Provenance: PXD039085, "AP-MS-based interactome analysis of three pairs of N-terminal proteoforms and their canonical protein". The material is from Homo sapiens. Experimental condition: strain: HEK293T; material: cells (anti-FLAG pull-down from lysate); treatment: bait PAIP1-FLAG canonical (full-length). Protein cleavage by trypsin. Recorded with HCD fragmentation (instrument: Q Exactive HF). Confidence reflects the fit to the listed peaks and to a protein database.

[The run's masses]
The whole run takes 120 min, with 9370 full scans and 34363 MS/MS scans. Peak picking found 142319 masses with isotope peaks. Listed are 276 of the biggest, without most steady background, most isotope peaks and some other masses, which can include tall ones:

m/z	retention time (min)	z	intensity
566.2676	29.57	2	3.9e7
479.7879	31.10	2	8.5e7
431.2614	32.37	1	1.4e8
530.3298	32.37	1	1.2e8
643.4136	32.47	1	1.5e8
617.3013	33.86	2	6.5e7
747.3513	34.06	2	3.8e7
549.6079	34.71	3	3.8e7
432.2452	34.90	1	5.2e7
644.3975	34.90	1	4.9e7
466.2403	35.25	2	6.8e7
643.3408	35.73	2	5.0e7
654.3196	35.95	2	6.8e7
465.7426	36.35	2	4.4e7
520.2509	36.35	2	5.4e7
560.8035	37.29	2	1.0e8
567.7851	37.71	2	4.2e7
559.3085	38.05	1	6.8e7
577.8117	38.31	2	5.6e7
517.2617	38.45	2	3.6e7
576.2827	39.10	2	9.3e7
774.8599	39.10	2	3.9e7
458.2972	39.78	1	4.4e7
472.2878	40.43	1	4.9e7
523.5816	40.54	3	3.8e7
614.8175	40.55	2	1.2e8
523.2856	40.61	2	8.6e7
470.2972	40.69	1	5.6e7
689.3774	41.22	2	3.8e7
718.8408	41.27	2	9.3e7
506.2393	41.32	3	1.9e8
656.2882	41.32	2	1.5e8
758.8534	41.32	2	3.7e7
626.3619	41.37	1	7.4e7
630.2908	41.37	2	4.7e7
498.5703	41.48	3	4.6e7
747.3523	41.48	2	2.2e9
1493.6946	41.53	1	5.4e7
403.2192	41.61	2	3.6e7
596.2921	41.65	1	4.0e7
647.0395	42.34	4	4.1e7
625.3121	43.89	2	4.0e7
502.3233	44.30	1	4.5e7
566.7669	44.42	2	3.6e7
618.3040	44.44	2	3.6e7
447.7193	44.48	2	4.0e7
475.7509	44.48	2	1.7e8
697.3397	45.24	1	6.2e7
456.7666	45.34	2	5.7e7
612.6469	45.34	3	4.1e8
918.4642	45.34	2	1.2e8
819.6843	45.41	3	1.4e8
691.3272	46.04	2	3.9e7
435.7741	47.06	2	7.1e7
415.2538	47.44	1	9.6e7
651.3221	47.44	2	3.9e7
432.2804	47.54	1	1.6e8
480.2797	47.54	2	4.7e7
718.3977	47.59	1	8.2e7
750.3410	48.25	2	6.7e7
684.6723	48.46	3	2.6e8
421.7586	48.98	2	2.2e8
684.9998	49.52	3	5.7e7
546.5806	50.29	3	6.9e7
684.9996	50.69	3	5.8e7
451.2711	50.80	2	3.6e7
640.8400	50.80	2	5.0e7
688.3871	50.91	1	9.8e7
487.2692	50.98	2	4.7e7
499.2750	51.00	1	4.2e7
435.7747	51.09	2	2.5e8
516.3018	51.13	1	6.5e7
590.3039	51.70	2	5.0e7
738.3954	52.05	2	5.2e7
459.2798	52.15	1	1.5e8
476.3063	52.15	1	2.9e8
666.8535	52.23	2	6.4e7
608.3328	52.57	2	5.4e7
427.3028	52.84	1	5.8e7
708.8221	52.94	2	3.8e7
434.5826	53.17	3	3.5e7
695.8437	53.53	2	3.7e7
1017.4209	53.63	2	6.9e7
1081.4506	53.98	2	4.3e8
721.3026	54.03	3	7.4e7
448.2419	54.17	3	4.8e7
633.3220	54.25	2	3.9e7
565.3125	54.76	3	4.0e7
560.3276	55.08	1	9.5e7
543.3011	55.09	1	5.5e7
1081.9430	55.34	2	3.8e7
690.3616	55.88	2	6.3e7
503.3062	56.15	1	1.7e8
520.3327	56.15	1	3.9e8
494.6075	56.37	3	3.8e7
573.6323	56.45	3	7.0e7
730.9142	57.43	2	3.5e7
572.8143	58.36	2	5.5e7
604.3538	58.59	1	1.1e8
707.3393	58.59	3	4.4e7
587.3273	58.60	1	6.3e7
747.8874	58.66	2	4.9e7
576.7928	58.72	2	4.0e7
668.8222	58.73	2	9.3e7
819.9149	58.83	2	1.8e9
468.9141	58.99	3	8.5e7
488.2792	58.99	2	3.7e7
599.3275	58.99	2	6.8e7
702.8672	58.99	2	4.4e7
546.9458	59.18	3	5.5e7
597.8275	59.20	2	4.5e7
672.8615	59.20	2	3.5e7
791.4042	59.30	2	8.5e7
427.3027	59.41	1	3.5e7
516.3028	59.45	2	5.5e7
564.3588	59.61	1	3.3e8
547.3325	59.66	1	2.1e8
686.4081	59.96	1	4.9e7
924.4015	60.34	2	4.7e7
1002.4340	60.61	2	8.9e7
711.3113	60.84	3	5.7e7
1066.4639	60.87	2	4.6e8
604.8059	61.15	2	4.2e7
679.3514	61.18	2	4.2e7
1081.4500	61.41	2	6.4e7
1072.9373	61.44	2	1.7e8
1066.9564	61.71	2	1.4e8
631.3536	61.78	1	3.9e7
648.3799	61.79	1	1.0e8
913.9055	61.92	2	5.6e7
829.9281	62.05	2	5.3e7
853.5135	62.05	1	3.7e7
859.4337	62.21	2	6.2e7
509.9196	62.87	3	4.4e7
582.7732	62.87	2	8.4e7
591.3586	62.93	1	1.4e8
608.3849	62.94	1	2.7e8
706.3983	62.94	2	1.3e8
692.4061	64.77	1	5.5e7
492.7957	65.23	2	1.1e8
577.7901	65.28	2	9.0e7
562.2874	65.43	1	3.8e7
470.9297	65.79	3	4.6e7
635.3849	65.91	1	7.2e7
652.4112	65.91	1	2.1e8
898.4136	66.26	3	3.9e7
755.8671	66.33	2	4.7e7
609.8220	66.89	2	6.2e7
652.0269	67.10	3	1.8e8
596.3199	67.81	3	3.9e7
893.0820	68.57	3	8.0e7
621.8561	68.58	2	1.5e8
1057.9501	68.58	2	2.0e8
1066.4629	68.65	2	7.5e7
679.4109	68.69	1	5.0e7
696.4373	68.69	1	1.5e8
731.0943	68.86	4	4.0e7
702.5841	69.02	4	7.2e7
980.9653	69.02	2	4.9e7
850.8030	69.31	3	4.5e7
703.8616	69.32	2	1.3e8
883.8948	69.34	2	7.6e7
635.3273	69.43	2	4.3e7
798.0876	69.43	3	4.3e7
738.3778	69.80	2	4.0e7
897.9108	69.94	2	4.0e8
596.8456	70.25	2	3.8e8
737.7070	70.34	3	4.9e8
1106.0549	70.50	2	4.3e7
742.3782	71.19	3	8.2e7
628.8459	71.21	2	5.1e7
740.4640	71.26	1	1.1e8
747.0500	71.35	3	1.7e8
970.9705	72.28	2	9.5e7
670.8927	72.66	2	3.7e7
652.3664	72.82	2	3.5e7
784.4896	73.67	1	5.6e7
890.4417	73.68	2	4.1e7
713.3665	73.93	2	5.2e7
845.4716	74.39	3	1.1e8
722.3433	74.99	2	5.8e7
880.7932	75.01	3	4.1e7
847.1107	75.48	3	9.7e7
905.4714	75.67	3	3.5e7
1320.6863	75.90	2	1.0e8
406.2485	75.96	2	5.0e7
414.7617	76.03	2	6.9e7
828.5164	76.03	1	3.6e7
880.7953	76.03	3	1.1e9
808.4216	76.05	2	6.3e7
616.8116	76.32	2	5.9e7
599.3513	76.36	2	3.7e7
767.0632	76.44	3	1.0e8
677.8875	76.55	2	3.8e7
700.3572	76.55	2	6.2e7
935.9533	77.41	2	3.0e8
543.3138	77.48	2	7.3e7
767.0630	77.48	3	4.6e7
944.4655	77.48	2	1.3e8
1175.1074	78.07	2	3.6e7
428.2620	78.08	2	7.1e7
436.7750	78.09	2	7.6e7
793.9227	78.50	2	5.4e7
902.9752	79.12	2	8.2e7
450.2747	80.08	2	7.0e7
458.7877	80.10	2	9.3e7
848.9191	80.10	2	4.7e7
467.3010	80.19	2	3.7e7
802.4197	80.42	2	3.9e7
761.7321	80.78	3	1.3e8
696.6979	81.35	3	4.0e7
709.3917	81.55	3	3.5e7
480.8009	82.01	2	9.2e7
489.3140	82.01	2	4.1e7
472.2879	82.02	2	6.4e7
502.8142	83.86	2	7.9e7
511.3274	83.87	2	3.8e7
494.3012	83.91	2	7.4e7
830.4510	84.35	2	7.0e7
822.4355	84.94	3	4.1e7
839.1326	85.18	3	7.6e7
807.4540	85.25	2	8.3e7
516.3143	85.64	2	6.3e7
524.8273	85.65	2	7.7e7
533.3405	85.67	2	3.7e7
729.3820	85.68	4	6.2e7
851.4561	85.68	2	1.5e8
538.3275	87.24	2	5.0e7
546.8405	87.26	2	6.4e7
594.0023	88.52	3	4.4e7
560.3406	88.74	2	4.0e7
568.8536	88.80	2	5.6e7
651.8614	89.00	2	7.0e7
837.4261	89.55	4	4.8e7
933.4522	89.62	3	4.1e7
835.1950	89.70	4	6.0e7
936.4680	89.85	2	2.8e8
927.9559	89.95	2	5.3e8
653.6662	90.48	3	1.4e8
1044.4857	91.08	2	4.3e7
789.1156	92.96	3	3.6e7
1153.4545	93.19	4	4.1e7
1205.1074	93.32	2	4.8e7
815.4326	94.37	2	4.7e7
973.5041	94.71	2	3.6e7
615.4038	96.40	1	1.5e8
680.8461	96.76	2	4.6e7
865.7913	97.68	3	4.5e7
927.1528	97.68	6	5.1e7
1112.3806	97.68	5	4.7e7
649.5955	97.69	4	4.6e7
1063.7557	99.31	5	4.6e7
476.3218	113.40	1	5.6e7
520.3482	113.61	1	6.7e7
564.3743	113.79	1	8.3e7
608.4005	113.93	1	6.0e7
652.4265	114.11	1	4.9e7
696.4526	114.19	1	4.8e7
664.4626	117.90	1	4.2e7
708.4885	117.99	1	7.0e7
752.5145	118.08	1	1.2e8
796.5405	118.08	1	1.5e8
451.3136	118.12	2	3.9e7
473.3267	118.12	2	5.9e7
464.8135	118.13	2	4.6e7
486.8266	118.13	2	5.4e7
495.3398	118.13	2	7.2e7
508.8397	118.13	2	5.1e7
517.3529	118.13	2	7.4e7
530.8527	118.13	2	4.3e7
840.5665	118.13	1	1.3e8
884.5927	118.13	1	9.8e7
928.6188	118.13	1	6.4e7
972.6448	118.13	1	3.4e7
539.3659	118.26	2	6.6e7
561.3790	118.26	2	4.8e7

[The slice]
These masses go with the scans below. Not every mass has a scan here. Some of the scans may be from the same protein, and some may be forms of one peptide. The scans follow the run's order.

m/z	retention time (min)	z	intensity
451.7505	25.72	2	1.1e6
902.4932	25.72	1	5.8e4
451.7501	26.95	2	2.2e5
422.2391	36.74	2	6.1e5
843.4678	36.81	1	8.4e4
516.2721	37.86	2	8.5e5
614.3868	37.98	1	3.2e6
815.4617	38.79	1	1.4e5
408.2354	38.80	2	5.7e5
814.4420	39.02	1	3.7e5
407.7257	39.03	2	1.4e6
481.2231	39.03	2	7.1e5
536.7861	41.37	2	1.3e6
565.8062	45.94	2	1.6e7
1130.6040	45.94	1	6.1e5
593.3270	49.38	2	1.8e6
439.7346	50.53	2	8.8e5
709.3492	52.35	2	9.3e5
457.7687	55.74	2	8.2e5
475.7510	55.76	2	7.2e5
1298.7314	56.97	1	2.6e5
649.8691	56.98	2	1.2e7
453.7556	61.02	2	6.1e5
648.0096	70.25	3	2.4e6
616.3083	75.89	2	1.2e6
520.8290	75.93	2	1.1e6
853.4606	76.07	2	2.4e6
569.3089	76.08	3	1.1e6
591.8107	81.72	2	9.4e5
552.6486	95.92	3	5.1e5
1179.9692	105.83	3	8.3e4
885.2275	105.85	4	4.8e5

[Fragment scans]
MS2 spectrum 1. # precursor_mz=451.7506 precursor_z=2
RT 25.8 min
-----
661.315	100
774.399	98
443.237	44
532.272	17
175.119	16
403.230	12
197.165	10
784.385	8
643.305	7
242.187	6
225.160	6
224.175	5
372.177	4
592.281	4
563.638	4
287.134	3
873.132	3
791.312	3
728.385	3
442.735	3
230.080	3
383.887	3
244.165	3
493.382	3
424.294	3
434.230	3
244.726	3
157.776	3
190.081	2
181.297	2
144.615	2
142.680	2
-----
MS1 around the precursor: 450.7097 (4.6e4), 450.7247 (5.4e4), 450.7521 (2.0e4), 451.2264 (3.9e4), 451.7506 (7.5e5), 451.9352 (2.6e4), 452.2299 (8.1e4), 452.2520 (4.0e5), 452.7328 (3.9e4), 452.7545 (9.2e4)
Fragment assignments:
ion	m/z
y5	661.315
y6	774.399
precursor-NH3++	443.237
y4	532.272
y1	175.119
y3	403.230
y5-H2O	643.305
b2	242.187
b2-NH3	225.160
b2-H2O	224.175
internal LEE	372.177
y2-NH3	287.134
b6	728.385
Best match: KLEEVER
Posterior probability: 85%

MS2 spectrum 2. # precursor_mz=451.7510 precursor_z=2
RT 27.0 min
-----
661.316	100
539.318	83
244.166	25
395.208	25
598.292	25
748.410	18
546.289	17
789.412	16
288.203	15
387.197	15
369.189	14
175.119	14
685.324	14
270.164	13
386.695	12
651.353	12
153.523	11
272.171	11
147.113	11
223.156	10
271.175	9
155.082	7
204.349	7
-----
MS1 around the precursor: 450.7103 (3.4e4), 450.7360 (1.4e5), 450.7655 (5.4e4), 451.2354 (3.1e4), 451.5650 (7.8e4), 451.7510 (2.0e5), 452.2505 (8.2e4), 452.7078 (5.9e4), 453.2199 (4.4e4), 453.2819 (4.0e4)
Fragment assignments:
ion	m/z
y5	661.316
y6++	395.208
y4	546.289
y6	789.412
y2	288.203
y1	175.119
y6-NH3++	386.695
y2-NH3	271.175
Best match: LKDEEIR
Posterior probability: 98%
Source protein: Cullin-2 (CUL2, Q13617)

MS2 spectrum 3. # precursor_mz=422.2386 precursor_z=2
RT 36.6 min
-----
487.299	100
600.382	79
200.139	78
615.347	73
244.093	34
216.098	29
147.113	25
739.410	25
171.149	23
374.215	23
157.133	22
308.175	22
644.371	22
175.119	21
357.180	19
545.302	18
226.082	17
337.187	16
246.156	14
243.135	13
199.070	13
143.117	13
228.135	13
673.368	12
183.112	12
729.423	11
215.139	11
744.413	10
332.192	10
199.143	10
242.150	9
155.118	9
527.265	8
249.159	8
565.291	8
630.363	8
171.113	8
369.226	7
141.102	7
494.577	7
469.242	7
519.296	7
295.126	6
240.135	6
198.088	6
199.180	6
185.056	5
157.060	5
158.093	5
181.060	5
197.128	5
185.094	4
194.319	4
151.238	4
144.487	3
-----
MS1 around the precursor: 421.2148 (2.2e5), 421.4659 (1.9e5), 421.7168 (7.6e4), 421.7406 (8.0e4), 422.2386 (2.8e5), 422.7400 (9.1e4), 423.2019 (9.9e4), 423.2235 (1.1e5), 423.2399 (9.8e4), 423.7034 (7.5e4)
Fragment assignments:
ion	m/z
y4	487.299
y5	600.382
b2	244.093
a2	216.098
y3	374.215
y1	175.119
b3	357.180
b2-H2O	226.082
y2	246.156
y6	729.423
y1-NH3	158.093
Best match: NEILQAR
Posterior probability: 99%
Source protein: Eukaryotic translation initiation factor 3 subunit C (EIF3C, Q99613) (or a close relative)

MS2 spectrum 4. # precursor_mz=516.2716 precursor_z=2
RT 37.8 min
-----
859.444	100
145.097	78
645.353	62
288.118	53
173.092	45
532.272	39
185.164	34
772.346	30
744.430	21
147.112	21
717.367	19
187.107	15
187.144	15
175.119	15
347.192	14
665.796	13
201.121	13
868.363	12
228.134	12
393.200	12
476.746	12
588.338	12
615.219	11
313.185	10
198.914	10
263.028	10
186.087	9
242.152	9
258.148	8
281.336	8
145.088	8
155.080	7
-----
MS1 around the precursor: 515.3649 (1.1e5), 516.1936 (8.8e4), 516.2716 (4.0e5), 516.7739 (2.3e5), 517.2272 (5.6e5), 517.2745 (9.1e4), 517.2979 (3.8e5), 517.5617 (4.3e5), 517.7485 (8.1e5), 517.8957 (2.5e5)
Fragment assignments:
ion	m/z
y8	859.444
a2	145.097
y6	645.353
b3	288.118
b2	173.092
y5	532.272
y7	744.430
y1	147.112
y3	347.192
internal IN	228.134
internal NA	186.087
y2-H2O	258.148
b2-H2O	155.080
Best match: TADVINAAEK
Posterior probability: 99%
Source protein: D-3-phosphoglycerate dehydrogenase (PHGDH, O43175)

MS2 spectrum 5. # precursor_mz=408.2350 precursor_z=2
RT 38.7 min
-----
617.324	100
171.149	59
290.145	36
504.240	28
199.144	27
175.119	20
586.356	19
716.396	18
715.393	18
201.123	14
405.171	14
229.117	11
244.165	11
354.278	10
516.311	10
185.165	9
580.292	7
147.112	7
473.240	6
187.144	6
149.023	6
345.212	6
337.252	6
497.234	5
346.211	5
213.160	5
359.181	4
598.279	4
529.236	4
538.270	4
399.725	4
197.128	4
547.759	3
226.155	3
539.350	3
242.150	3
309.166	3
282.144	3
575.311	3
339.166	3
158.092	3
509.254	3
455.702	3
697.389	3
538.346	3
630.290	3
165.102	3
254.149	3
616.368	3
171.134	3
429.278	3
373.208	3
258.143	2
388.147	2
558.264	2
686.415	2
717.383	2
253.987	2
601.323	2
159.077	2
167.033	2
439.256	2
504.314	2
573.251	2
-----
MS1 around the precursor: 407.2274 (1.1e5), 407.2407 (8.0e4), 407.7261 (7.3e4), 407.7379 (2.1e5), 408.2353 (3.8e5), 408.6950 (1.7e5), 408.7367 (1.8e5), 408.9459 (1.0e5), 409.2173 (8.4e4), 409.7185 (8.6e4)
Fragment assignments:
ion	m/z
y5	617.324
a2	171.149
y2	290.145
y4	504.240
b2	199.144
y1	175.119
y6	716.396
y3	405.171
internal VI-CO	185.165
internal VI	213.160
precursor-NH3++	399.725
y5++	309.166
y1-NH3	158.092
y3-NH3	388.147
Best match: VVIVDDR
Posterior probability: 99%
Source protein: Splicing factor, proline- and glutamine-rich (SFPQ, P23246) (or a close relative)

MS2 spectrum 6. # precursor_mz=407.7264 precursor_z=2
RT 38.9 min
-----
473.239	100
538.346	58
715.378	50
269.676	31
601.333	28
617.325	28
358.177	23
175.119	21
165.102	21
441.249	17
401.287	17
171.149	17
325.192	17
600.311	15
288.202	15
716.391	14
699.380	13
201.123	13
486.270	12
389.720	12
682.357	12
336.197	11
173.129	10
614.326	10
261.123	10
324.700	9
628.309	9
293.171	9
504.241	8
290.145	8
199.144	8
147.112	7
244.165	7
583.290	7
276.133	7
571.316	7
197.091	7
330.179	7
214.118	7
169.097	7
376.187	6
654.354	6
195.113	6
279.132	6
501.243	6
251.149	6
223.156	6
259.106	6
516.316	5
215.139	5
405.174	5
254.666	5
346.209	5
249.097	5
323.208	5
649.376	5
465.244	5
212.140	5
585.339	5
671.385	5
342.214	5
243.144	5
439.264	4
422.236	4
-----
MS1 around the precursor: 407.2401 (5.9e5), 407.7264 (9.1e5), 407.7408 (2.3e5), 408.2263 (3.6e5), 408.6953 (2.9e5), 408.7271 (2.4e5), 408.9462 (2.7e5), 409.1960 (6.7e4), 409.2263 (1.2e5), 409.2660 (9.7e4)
Fragment assignments:
ion	m/z
y4	473.239
y6	715.378
y5	601.333
y3-H2O	358.177
b6	699.380
internal KPPY	486.270
b6-NH3	682.357
y2-H2O	261.123
b2-NH3	197.091
b2	214.118
y3	376.187
y2	279.132
internal KPP	323.208
a6	671.385
b3	342.214
b4	439.264
b4-NH3	422.236
Best match: VNKPPYP
Posterior probability: 99%
Source protein: Plastin-3 (PLS3, P13797) (or a close relative)

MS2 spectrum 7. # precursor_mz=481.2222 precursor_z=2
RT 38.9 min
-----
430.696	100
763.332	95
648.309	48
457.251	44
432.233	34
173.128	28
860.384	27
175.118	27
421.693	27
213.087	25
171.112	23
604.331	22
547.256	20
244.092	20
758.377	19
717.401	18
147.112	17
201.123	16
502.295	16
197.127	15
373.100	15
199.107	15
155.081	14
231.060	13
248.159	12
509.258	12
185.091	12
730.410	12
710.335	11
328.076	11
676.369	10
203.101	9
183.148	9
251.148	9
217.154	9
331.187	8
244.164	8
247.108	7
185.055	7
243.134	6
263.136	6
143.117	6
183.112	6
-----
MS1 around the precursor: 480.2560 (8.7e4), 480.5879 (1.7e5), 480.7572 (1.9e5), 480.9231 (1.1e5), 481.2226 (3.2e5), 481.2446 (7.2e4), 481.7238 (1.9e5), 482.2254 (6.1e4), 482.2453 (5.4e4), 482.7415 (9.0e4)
Fragment assignments:
ion	m/z
y7++	430.696
y6	763.332
y5	648.309
y3	432.233
y7	860.384
y1	175.118
y7-H2O++	421.693
internal PD	213.087
a2	171.112
y4	547.256
b2	199.107
internal PD-CO	185.091
Best match: TPDTDWAR
Posterior probability: 99%
Source protein: ATP-citrate synthase (ACLY, P53396)

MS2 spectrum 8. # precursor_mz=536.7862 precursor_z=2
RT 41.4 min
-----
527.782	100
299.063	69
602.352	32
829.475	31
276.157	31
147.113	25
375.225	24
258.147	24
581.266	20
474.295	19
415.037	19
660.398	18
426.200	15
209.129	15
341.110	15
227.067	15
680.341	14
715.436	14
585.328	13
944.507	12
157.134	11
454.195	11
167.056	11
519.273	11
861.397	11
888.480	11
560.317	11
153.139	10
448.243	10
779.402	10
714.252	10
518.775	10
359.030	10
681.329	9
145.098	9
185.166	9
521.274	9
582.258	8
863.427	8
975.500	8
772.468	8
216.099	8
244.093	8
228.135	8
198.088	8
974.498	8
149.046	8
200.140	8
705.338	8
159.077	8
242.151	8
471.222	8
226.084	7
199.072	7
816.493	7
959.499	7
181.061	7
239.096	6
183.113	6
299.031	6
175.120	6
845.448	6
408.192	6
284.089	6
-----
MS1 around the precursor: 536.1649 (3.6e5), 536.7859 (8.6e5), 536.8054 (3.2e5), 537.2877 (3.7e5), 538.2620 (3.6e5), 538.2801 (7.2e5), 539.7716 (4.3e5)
Fragment assignments:
ion	m/z
precursor-H2O++	527.782
y5	602.352
y8	829.475
y2	276.157
y1	147.113
y3	375.225
y2-H2O	258.147
b6-H2O	581.266
y4	474.295
b4-NH3	341.110
b2-NH3	227.067
b7-H2O	680.341
y6	715.436
y5-NH3	585.328
y9	944.507
b5-NH3	454.195
b8-H2O	779.402
b7-NH3	681.329
b6-NH3	582.258
a2	216.099
b2	244.093
internal QV	228.135
internal QV-CO	200.140
internal LQ	242.151
b5	471.222
b2-H2O	226.084
b3-NH3	284.089
Best match: QDGGLQVVEK
Posterior probability: 99%
Source protein: D-3-phosphoglycerate dehydrogenase (PHGDH, O43175)

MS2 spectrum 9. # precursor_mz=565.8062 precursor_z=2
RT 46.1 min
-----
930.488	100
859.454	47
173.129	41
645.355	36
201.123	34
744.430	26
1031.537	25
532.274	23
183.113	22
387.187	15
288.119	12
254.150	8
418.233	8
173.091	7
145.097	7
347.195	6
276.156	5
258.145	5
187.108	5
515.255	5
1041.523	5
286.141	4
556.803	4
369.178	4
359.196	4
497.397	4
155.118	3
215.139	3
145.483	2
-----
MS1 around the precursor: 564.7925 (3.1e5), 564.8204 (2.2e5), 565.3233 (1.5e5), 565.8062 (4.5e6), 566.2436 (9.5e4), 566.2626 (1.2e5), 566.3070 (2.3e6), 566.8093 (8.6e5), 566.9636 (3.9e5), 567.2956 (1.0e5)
Compared with scan 4, the neutral mass is about 99.07 Da heavier. The peaks in common include that scan's y3, y5, y6, y7 and y8. Shifted by that mass: that scan's b3 to 387.187 (b4 here).
Fragment assignments:
ion	m/z
y9	930.488
y8	859.454
a2	173.129
y6	645.355
b2	201.123
y7	744.430
y10	1031.537
y5	532.274
b2-H2O	183.113
b4	387.187
internal TAD	288.119
b3-H2O	254.150
y4	418.233
internal TA	173.091
internal TA-CO	145.097
y3	347.195
y2	276.156
y2-H2O	258.145
y5-NH3	515.255
internal ADV	286.141
precursor-H2O++	556.803
b4-H2O	369.178
a4	359.196
Best match: VTADVINAAEK
Posterior probability: 99%
Source protein: D-3-phosphoglycerate dehydrogenase (PHGDH, O43175)

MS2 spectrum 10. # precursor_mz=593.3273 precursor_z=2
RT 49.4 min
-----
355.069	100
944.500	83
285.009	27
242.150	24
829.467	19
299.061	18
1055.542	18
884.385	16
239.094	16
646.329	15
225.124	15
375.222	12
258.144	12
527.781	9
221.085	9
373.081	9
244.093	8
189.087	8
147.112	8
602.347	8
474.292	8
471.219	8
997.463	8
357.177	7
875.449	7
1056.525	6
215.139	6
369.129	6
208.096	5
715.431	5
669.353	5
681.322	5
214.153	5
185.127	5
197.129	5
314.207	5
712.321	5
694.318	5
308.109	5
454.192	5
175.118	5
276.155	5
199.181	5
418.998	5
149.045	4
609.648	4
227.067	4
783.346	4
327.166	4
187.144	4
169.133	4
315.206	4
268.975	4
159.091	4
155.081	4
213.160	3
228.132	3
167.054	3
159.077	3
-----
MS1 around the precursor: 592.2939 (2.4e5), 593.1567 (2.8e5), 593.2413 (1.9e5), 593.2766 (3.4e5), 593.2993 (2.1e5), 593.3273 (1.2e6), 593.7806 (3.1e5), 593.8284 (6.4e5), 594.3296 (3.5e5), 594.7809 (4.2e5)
Compared with scan 8, the neutral mass is about 113.08 Da heavier. Recurring here: scan 8's y1, y2, y3, y4, y5, y6, y8 and y9. Moved by the same mass: scan 8's b2 to 357.177 (b3 here).
Fragment assignments:
ion	m/z
y9	944.500
b2	242.150
y8	829.467
y10-NH3	1055.542
b2-NH3	225.124
y3	375.222
y2-H2O	258.144
y10-H2O++	527.781
y1	147.112
y5	602.347
y4	474.292
b5	471.219
b3	357.177
y6	715.431
a2	214.153
b5-NH3	454.192
y2	276.155
internal GGL	228.132
Best match: LQDGGLQVVEK
Posterior probability: 99%
Source protein: D-3-phosphoglycerate dehydrogenase (PHGDH, O43175)

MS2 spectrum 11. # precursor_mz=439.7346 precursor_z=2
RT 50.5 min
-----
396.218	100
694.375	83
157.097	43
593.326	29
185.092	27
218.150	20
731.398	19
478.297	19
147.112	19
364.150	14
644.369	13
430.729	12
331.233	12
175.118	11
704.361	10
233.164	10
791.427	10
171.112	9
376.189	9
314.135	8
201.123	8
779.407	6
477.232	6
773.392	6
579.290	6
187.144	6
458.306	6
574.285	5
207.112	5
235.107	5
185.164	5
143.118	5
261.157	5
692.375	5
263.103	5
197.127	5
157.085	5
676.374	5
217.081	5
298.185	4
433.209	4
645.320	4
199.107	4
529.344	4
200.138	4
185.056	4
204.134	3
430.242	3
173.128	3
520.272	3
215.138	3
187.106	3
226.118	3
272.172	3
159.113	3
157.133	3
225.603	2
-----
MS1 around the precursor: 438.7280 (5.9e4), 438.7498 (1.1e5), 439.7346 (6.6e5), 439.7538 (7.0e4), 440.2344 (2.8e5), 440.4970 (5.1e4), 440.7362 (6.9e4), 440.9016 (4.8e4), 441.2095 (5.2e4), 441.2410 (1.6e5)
Fragment assignments:
ion	m/z
y7++	396.218
y6	694.375
a2	157.097
y5	593.326
b2	185.092
y2	218.150
y4	478.297
y1	147.112
internal TDF	364.150
precursor-H2O++	430.729
y3	331.233
internal FL-CO	233.164
y7	791.427
internal PT-CO	171.112
internal PTD	314.135
y2-NH3	201.123
internal TDFL	477.232
internal PTDFL	574.285
internal DF-CO	235.107
internal FL	261.157
internal DF	263.103
internal TD	217.081
internal PTDFLA	645.320
internal PT	199.107
y2-H2O	200.138
Best match: SPTDFLAK
Posterior probability: 99%
Source protein: Leucine-rich PPR motif-containing protein, mitochondrial (LRPPRC, P42704)

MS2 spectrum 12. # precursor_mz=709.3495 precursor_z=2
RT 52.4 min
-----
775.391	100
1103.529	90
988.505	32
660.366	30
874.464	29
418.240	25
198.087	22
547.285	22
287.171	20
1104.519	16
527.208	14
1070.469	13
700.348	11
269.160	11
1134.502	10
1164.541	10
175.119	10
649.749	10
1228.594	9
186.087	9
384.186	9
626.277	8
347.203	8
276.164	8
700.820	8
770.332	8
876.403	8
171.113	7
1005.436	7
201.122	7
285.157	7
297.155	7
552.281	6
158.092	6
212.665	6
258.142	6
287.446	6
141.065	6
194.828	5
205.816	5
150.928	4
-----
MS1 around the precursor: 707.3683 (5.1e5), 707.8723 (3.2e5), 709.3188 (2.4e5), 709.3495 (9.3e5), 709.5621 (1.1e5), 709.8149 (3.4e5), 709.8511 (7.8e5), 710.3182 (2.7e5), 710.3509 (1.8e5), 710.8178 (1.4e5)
Fragment assignments:
ion	m/z
y7	775.391
y10	1103.529
y9	988.505
y6	660.366
y8	874.464
y4	418.240
b3-H2O	198.087
y5	547.285
b6-NH3	527.208
precursor-H2O++	700.348
y1	175.119
b7-NH3	626.277
y3	347.203
y2	276.164
b4-H2O	297.155
y1-NH3	158.092
internal TGV	258.142
b2-H2O	141.065
Best match: GTGVDNVDLEAATR
Posterior probability: 99%
Source protein: D-3-phosphoglycerate dehydrogenase (PHGDH, O43175)

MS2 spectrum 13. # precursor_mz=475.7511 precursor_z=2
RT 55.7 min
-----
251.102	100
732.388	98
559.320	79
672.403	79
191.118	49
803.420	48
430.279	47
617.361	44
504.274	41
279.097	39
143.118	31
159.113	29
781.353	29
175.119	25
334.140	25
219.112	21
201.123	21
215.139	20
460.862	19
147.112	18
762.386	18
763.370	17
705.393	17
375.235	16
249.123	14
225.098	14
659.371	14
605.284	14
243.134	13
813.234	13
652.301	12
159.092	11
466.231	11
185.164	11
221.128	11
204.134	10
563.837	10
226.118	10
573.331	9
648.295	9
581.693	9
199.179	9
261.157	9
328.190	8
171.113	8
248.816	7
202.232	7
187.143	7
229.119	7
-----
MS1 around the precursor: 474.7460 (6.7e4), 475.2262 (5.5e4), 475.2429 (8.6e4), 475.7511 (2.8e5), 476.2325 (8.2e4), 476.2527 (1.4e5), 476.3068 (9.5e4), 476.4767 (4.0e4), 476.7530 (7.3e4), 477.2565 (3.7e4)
Fragment assignments:
ion	m/z
y6	732.388
a2	191.118
y7	803.420
y5	617.361
y4	504.274
y1	175.119
b3	334.140
b2	219.112
y3	375.235
Best match: FADIELSR
Posterior probability: 65%
Not ruled out: FADIEISR 30%
I/L variants: identical fragment masses.
Source protein: Plastin-3 (PLS3, P13797) (or a close relative)

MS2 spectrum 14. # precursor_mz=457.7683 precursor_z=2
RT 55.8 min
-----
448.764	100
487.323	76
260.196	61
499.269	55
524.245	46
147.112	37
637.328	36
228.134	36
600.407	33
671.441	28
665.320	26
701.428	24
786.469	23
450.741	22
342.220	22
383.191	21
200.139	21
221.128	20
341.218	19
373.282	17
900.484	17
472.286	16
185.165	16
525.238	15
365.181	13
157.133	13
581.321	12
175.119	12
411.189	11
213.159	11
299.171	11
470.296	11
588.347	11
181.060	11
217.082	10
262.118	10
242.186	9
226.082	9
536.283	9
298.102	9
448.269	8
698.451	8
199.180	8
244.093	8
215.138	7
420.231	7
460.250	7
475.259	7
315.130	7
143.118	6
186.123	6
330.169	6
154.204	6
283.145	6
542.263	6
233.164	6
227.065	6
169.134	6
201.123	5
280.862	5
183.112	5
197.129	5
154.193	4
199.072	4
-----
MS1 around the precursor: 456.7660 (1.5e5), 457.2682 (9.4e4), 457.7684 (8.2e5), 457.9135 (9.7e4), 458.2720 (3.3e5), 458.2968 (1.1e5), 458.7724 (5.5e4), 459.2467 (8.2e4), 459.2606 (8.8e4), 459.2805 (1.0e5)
Fragment assignments:
ion	m/z
precursor-H2O++	448.764
y4	487.323
y2	260.196
b5-H2O	524.245
y1	147.112
b6-H2O	637.328
internal IN	228.134
y5	600.407
y6	671.441
y7	786.469
internal IN-CO	200.139
internal INI	341.218
y3	373.282
b4-NH3	411.189
internal AIN	299.171
y4-NH3	470.296
y2-H2O	242.186
b2-H2O	226.082
b3-NH3	298.102
b2	244.093
b3	315.130
b5	542.263
b2-NH3	227.065
Best match: QDAINILK
Posterior probability: 99%
Source protein: Leucine-rich PPR motif-containing protein, mitochondrial (LRPPRC, P42704)

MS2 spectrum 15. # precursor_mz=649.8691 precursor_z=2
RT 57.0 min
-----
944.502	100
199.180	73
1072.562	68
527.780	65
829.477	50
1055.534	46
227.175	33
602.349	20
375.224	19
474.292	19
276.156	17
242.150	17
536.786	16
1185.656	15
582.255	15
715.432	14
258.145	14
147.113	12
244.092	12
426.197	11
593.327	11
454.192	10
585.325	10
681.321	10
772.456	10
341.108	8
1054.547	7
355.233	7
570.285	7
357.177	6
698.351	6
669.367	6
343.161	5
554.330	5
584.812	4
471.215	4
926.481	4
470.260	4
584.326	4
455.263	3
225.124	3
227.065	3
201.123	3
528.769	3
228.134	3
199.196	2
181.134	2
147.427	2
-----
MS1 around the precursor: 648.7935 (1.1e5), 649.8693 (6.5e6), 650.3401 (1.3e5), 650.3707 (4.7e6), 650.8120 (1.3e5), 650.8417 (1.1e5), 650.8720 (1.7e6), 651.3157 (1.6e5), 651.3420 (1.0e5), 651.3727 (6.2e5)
Against scan 10, this peptide measures about 113.08 Da heavier. Shared peaks include scan 10's y1, y2, y3, y4, y5, y6, y8 and y9. Moved by the same mass: scan 10's b2 to 355.233 (b3 here), b3 to 470.260 (b4 here).
Fragment assignments:
ion	m/z
y9	944.502
a2	199.180
y10	1072.562
y10-H2O++	527.780
y8	829.477
y10-NH3	1055.534
b2	227.175
y5	602.349
y3	375.224
y4	474.292
y2	276.156
internal LQ	242.150
y10++	536.786
y11	1185.656
y6	715.432
y2-H2O	258.145
y1	147.113
internal QD	244.092
y11++	593.327
y5-NH3	585.325
y7	772.456
y10-H2O	1054.547
b3	355.233
internal LQD	357.177
internal DGGL	343.161
y11-NH3++	584.812
b4	470.260
y11-H2O++	584.326
internal QV	228.134
Best match: ILQDGGLQVVEK
Posterior probability: 99%
Source protein: D-3-phosphoglycerate dehydrogenase (PHGDH, O43175)

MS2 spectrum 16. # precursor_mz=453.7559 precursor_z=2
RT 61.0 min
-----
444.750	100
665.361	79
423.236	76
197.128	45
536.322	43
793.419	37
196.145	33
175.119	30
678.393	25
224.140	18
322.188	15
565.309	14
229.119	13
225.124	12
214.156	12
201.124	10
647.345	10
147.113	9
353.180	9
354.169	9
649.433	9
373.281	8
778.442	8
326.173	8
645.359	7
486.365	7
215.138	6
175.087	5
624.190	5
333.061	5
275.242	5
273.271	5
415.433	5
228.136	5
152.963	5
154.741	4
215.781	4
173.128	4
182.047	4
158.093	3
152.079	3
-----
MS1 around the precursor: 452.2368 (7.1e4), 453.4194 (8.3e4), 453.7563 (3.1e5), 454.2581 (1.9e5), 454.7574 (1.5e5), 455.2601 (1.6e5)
Fragment assignments:
ion	m/z
precursor-H2O++	444.750
y5	665.361
y3	423.236
internal IT-H2O	197.128
y4	536.322
y1	175.119
b2-H2O	224.140
y2	322.188
b2-NH3	225.124
a2	214.156
y5-H2O	647.345
b3-H2O	353.180
b3-NH3	354.169
y6	778.442
internal IT	215.138
y1-NH3	158.093
Best match: QLEITFR
Posterior probability: 99%
Source protein: ATP-binding cassette sub-family E member 1 (ABCE1, P61221)

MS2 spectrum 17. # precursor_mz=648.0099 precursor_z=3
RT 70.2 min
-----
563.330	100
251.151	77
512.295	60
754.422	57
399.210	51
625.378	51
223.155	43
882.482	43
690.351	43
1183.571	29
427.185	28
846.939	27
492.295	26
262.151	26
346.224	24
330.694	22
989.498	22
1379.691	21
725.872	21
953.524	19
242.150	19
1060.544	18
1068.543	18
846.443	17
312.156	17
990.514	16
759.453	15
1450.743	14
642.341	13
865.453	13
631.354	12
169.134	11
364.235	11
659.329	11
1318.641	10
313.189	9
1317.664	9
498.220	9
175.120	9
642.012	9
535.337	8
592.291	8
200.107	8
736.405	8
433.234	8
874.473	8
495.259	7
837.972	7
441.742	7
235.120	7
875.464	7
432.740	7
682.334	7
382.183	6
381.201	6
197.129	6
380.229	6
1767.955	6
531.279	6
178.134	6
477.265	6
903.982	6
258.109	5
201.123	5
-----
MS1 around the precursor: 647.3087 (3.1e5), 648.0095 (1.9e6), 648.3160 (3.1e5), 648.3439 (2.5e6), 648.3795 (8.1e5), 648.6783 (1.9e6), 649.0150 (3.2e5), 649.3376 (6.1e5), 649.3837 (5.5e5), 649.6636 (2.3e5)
Fragment assignments:
ion	m/z
b5	563.330
b2	251.151
y4	512.295
y6	754.422
y3	399.210
y5	625.378
a2	223.155
y7	882.482
y12++	690.351
y10	1183.571
internal PVDD	427.185
y15++ iso1	846.939
b4	492.295
y2	262.151
b3-H2O	346.224
b6++	330.694
b9	989.498
y12	1379.691
y13++	725.872
y8	953.524
internal LQ	242.150
b10	1060.544
y9	1068.543
y15++	846.443
internal PVD	312.156
b7	759.453
y13	1450.743
precursor-NH3+++	642.341
y7-NH3	865.453
internal PV-CO	169.134
b3	364.235
b12++	659.329
y5++	313.189
b12	1317.664
internal PVDDA	498.220
y1	175.120
precursor-H2O+++	642.012
a5	535.337
y10++	592.291
y3++	200.107
y6-H2O	736.405
y7-NH3++	433.234
b8	874.473
b9++	495.259
y7++	441.742
b16-H2O++	875.464
y7-H2O++	432.740
y3-NH3	382.183
y3-H2O	381.201
internal PV	197.129
b7++	380.229
y8++	477.265
internal QE	258.109
Best match: HLLQAPVDDAQEILHSR
Posterior probability: 99%
Source protein: Protein transport protein Sec23A (SEC23A, Q15436)

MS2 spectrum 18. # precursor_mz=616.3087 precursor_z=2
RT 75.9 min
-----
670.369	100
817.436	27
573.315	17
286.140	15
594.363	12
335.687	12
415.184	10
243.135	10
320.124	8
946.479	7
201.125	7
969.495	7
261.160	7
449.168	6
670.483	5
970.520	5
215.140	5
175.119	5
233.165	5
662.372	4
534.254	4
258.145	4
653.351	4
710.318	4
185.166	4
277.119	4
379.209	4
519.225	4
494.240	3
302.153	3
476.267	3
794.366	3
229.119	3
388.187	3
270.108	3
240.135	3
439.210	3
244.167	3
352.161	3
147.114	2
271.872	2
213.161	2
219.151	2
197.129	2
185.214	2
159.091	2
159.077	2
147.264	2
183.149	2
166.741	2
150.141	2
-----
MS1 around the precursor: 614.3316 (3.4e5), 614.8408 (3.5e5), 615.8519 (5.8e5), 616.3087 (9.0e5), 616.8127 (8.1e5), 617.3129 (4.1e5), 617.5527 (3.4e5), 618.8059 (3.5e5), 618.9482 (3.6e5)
Fragment assignments:
ion	m/z
y6	670.369
y7	817.436
y5	573.315
b3	286.140
y6++	335.687
b4	415.184
internal IE	243.135
y8	946.479
internal DI-CO	201.125
internal IE-CO	215.140
y1	175.119
a3	258.145
internal EF	277.119
y3	379.209
internal PFG	302.153
y4	476.267
internal DI	229.119
Best match: GDIEFPPPFGR
Posterior probability: 99%
Source protein: ATP-citrate synthase (ACLY, P53396)

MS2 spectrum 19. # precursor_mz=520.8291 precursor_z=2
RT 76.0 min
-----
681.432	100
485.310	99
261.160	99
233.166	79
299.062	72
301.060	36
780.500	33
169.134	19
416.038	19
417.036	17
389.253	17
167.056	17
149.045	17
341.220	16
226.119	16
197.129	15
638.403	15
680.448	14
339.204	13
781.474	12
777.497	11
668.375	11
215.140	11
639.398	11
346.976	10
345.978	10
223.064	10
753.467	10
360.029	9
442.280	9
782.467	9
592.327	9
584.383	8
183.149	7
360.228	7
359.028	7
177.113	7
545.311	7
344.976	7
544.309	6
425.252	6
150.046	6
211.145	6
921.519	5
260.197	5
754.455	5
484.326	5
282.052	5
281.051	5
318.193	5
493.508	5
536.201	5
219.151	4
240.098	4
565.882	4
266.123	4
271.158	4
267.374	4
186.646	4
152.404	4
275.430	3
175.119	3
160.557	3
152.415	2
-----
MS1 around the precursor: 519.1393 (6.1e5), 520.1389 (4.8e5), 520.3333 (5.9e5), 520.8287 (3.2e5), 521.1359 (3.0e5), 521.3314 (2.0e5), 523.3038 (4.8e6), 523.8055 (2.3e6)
Fragment assignments:
ion	m/z
y6	681.432
y4	485.310
b2	261.160
a2	233.166
y7	780.500
internal VP-CO	169.134
y6++	341.220
internal PQ	226.119
internal VP	197.129
internal PQL	339.204
y5	584.383
b3	360.228
y2	260.197
Best match: IFVPVPQLK
Posterior probability: 98%
Source protein: Small ribosomal subunit protein eS7 (RPS7, P62081)

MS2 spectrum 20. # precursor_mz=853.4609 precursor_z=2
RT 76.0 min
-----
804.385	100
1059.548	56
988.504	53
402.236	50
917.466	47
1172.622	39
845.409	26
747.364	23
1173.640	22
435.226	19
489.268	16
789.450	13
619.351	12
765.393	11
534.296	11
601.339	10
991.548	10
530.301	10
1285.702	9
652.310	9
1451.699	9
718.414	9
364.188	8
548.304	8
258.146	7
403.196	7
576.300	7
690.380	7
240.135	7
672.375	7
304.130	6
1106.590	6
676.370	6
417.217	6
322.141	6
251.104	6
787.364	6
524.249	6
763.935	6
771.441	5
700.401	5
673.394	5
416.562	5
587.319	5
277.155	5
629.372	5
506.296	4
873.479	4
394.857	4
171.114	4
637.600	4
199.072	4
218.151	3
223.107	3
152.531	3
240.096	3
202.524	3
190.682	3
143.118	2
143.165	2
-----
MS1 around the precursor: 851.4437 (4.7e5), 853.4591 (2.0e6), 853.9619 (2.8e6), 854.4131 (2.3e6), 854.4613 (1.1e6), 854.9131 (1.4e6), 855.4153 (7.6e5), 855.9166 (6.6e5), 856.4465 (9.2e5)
Fragment assignments:
ion	m/z
y9	804.385
y12	1059.548
y11	988.504
y4	402.236
y10	917.466
y13	1172.622
y8	747.364
internal ASYL	435.226
y5	489.268
b8	789.450
b5	534.296
y14	1285.702
b7	718.414
internal SYL	364.188
b3	258.146
b4-H2O	403.196
y6	576.300
b3-H2O	240.135
internal ASY-H2O	304.130
internal ASY	322.141
internal SY	251.104
y9-NH3	787.364
b8-H2O	771.441
b7-H2O	700.401
internal YL	277.155
b6-H2O	629.372
a5	506.296
b2	171.114
y2	218.151
internal SY-CO	223.107
a2	143.118
Best match: VASYLLAALGGNSSPSAK
Posterior probability: 99%
Source protein: Large ribosomal subunit protein P2 (RPLP2, P05387)

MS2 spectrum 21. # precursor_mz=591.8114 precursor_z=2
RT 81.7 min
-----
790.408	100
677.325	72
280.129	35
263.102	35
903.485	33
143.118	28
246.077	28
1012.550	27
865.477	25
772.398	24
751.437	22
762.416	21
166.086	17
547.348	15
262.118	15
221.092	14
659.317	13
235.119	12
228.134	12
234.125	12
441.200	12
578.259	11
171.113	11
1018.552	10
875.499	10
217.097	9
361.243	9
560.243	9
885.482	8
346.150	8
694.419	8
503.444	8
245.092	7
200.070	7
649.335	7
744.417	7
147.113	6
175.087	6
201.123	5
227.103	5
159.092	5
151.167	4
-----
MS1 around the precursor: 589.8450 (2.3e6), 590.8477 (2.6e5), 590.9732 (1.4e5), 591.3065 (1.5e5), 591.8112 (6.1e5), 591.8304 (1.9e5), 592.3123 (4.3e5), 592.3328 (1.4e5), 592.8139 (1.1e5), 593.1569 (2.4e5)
Fragment assignments:
ion	m/z
b7	790.408
b6	677.325
y2	280.129
y2-NH3	263.102
b8	903.485
b7-H2O	772.398
a7	762.416
y1	166.086
y2-H2O	262.118
b6-H2O	659.317
b2	235.119
internal IN	228.134
internal PEVD	441.200
b5	578.259
a8	875.499
b5-H2O	560.243
b8-H2O	885.482
b3-H2O	346.150
a6	649.335
internal PE	227.103
Best match: HPEVDVLINF
Posterior probability: 99%
Source protein: ATP-citrate synthase (ACLY, P53396)

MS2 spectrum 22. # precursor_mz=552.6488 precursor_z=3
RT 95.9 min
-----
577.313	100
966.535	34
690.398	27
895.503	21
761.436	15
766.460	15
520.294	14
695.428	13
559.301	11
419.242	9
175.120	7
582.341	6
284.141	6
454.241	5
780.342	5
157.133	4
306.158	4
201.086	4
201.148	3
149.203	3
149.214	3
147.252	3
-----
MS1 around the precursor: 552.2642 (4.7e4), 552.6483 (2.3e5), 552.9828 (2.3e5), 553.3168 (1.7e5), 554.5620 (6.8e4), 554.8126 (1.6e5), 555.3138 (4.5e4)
Fragment assignments:
ion	m/z
y5	577.313
b9	966.535
y6	690.398
b8	895.503
y7	761.436
b7	766.460
y4	520.294
b6	695.428
y5-H2O	559.301
y3	419.242
y1	175.120
b5	582.341
internal PW	284.141
y2	306.158
internal AE	201.086
Best match: KPWIGLAEALGTLMR
Posterior probability: 99%
Source protein: D-3-phosphoglycerate dehydrogenase (PHGDH, O43175)

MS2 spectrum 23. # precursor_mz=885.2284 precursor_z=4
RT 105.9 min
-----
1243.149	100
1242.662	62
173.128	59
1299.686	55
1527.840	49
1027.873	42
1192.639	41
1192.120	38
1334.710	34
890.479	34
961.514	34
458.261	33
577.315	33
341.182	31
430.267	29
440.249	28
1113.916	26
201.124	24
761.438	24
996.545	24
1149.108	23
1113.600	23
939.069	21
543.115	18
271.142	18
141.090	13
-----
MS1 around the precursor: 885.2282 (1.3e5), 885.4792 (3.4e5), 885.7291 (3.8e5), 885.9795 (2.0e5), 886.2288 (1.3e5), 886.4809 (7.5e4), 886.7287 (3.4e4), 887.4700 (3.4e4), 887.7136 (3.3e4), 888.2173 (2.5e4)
Fragment assignments:
ion	m/z
b13	1242.662
a2	173.128
y14	1527.840
y22++	1192.120
y25++	1334.710
y8	890.479
y9	961.514
b5	458.261
y5	577.315
b4-H2O	341.182
a5	430.267
b5-H2O	440.249
b2	201.124
y7	761.438
y11-H2O	1113.600
internal AQA	271.142
Best match: SLTGVVNAQALTSAFSPHTKPWIGLAEALGTLMR
Posterior probability: 90%
Source protein: D-3-phosphoglycerate dehydrogenase (PHGDH, O43175)

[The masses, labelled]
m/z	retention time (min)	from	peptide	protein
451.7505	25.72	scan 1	KLEEVER	-
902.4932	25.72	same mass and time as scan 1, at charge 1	KLEEVER	-
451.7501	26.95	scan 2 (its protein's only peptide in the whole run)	LKDEEIR	CUL2 (rests on one peptide)
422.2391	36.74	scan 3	NEILQAR	EIF3C (or a close relative)
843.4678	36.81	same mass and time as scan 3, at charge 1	NEILQAR	EIF3C (or a close relative)
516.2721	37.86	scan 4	TADVINAAEK	PHGDH
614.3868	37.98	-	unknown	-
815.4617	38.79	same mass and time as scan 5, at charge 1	VVIVDDR	SFPQ (or a close relative)
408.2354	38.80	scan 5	VVIVDDR	SFPQ (or a close relative)
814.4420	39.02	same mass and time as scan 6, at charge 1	VNKPPYP	PLS3 (or a close relative)
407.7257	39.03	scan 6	VNKPPYP	PLS3 (or a close relative)
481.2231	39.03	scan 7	TPDTDWAR	ACLY
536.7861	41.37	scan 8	QDGGLQVVEK	PHGDH
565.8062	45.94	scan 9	VTADVINAAEK	PHGDH
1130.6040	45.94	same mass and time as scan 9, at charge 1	VTADVINAAEK	PHGDH
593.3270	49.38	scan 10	LQDGGLQVVEK	PHGDH
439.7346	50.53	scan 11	SPTDFLAK	LRPPRC
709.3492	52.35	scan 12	GTGVDNVDLEAATR	PHGDH
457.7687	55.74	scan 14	QDAINILK	LRPPRC
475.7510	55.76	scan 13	FADIELSR (I or L uncertain)	PLS3 (or a close relative)
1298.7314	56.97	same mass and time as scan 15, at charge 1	ILQDGGLQVVEK	PHGDH
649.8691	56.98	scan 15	ILQDGGLQVVEK	PHGDH
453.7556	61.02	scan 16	QLEITFR	ABCE1
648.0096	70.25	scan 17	HLLQAPVDDAQEILHSR	SEC23A
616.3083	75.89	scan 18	GDIEFPPPFGR	ACLY
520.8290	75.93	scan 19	IFVPVPQLK	RPS7
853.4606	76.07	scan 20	VASYLLAALGGNSSPSAK	RPLP2
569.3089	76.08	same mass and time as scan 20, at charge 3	VASYLLAALGGNSSPSAK	RPLP2
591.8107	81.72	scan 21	HPEVDVLINF	ACLY
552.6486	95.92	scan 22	KPWIGLAEALGTLMR	PHGDH
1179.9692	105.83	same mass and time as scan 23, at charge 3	SLTGVVNAQALTSAFSPHTKPWIGLAEALGTLMR	PHGDH
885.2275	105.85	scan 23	SLTGVVNAQALTSAFSPHTKPWIGLAEALGTLMR	PHGDH

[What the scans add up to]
- Scans 4, 8, 9, 10, 12, 15, 22 and 23: 8 peptides of D-3-phosphoglycerate dehydrogenase (PHGDH, O43175). These scans cover residues 22-33, 59-69, 77-90 and 311-344 of its 533 residues.
- Scans 6 and 13: 2 peptides of Plastin-3 (PLS3, P13797). These scans cover residues 240-247 and 445-451 of its 630 residues. Each could also come from a close relative.
- Scans 7, 18 and 21: 3 peptides of ATP-citrate synthase (ACLY, P53396). These scans cover residues 35-42, 234-244 and 563-572 of its 1101 residues.
- Scans 11 and 14: 2 peptides of Leucine-rich PPR motif-containing protein, mitochondrial (LRPPRC, P42704). These scans cover residues 180-187 and 765-772 of its 1394 residues.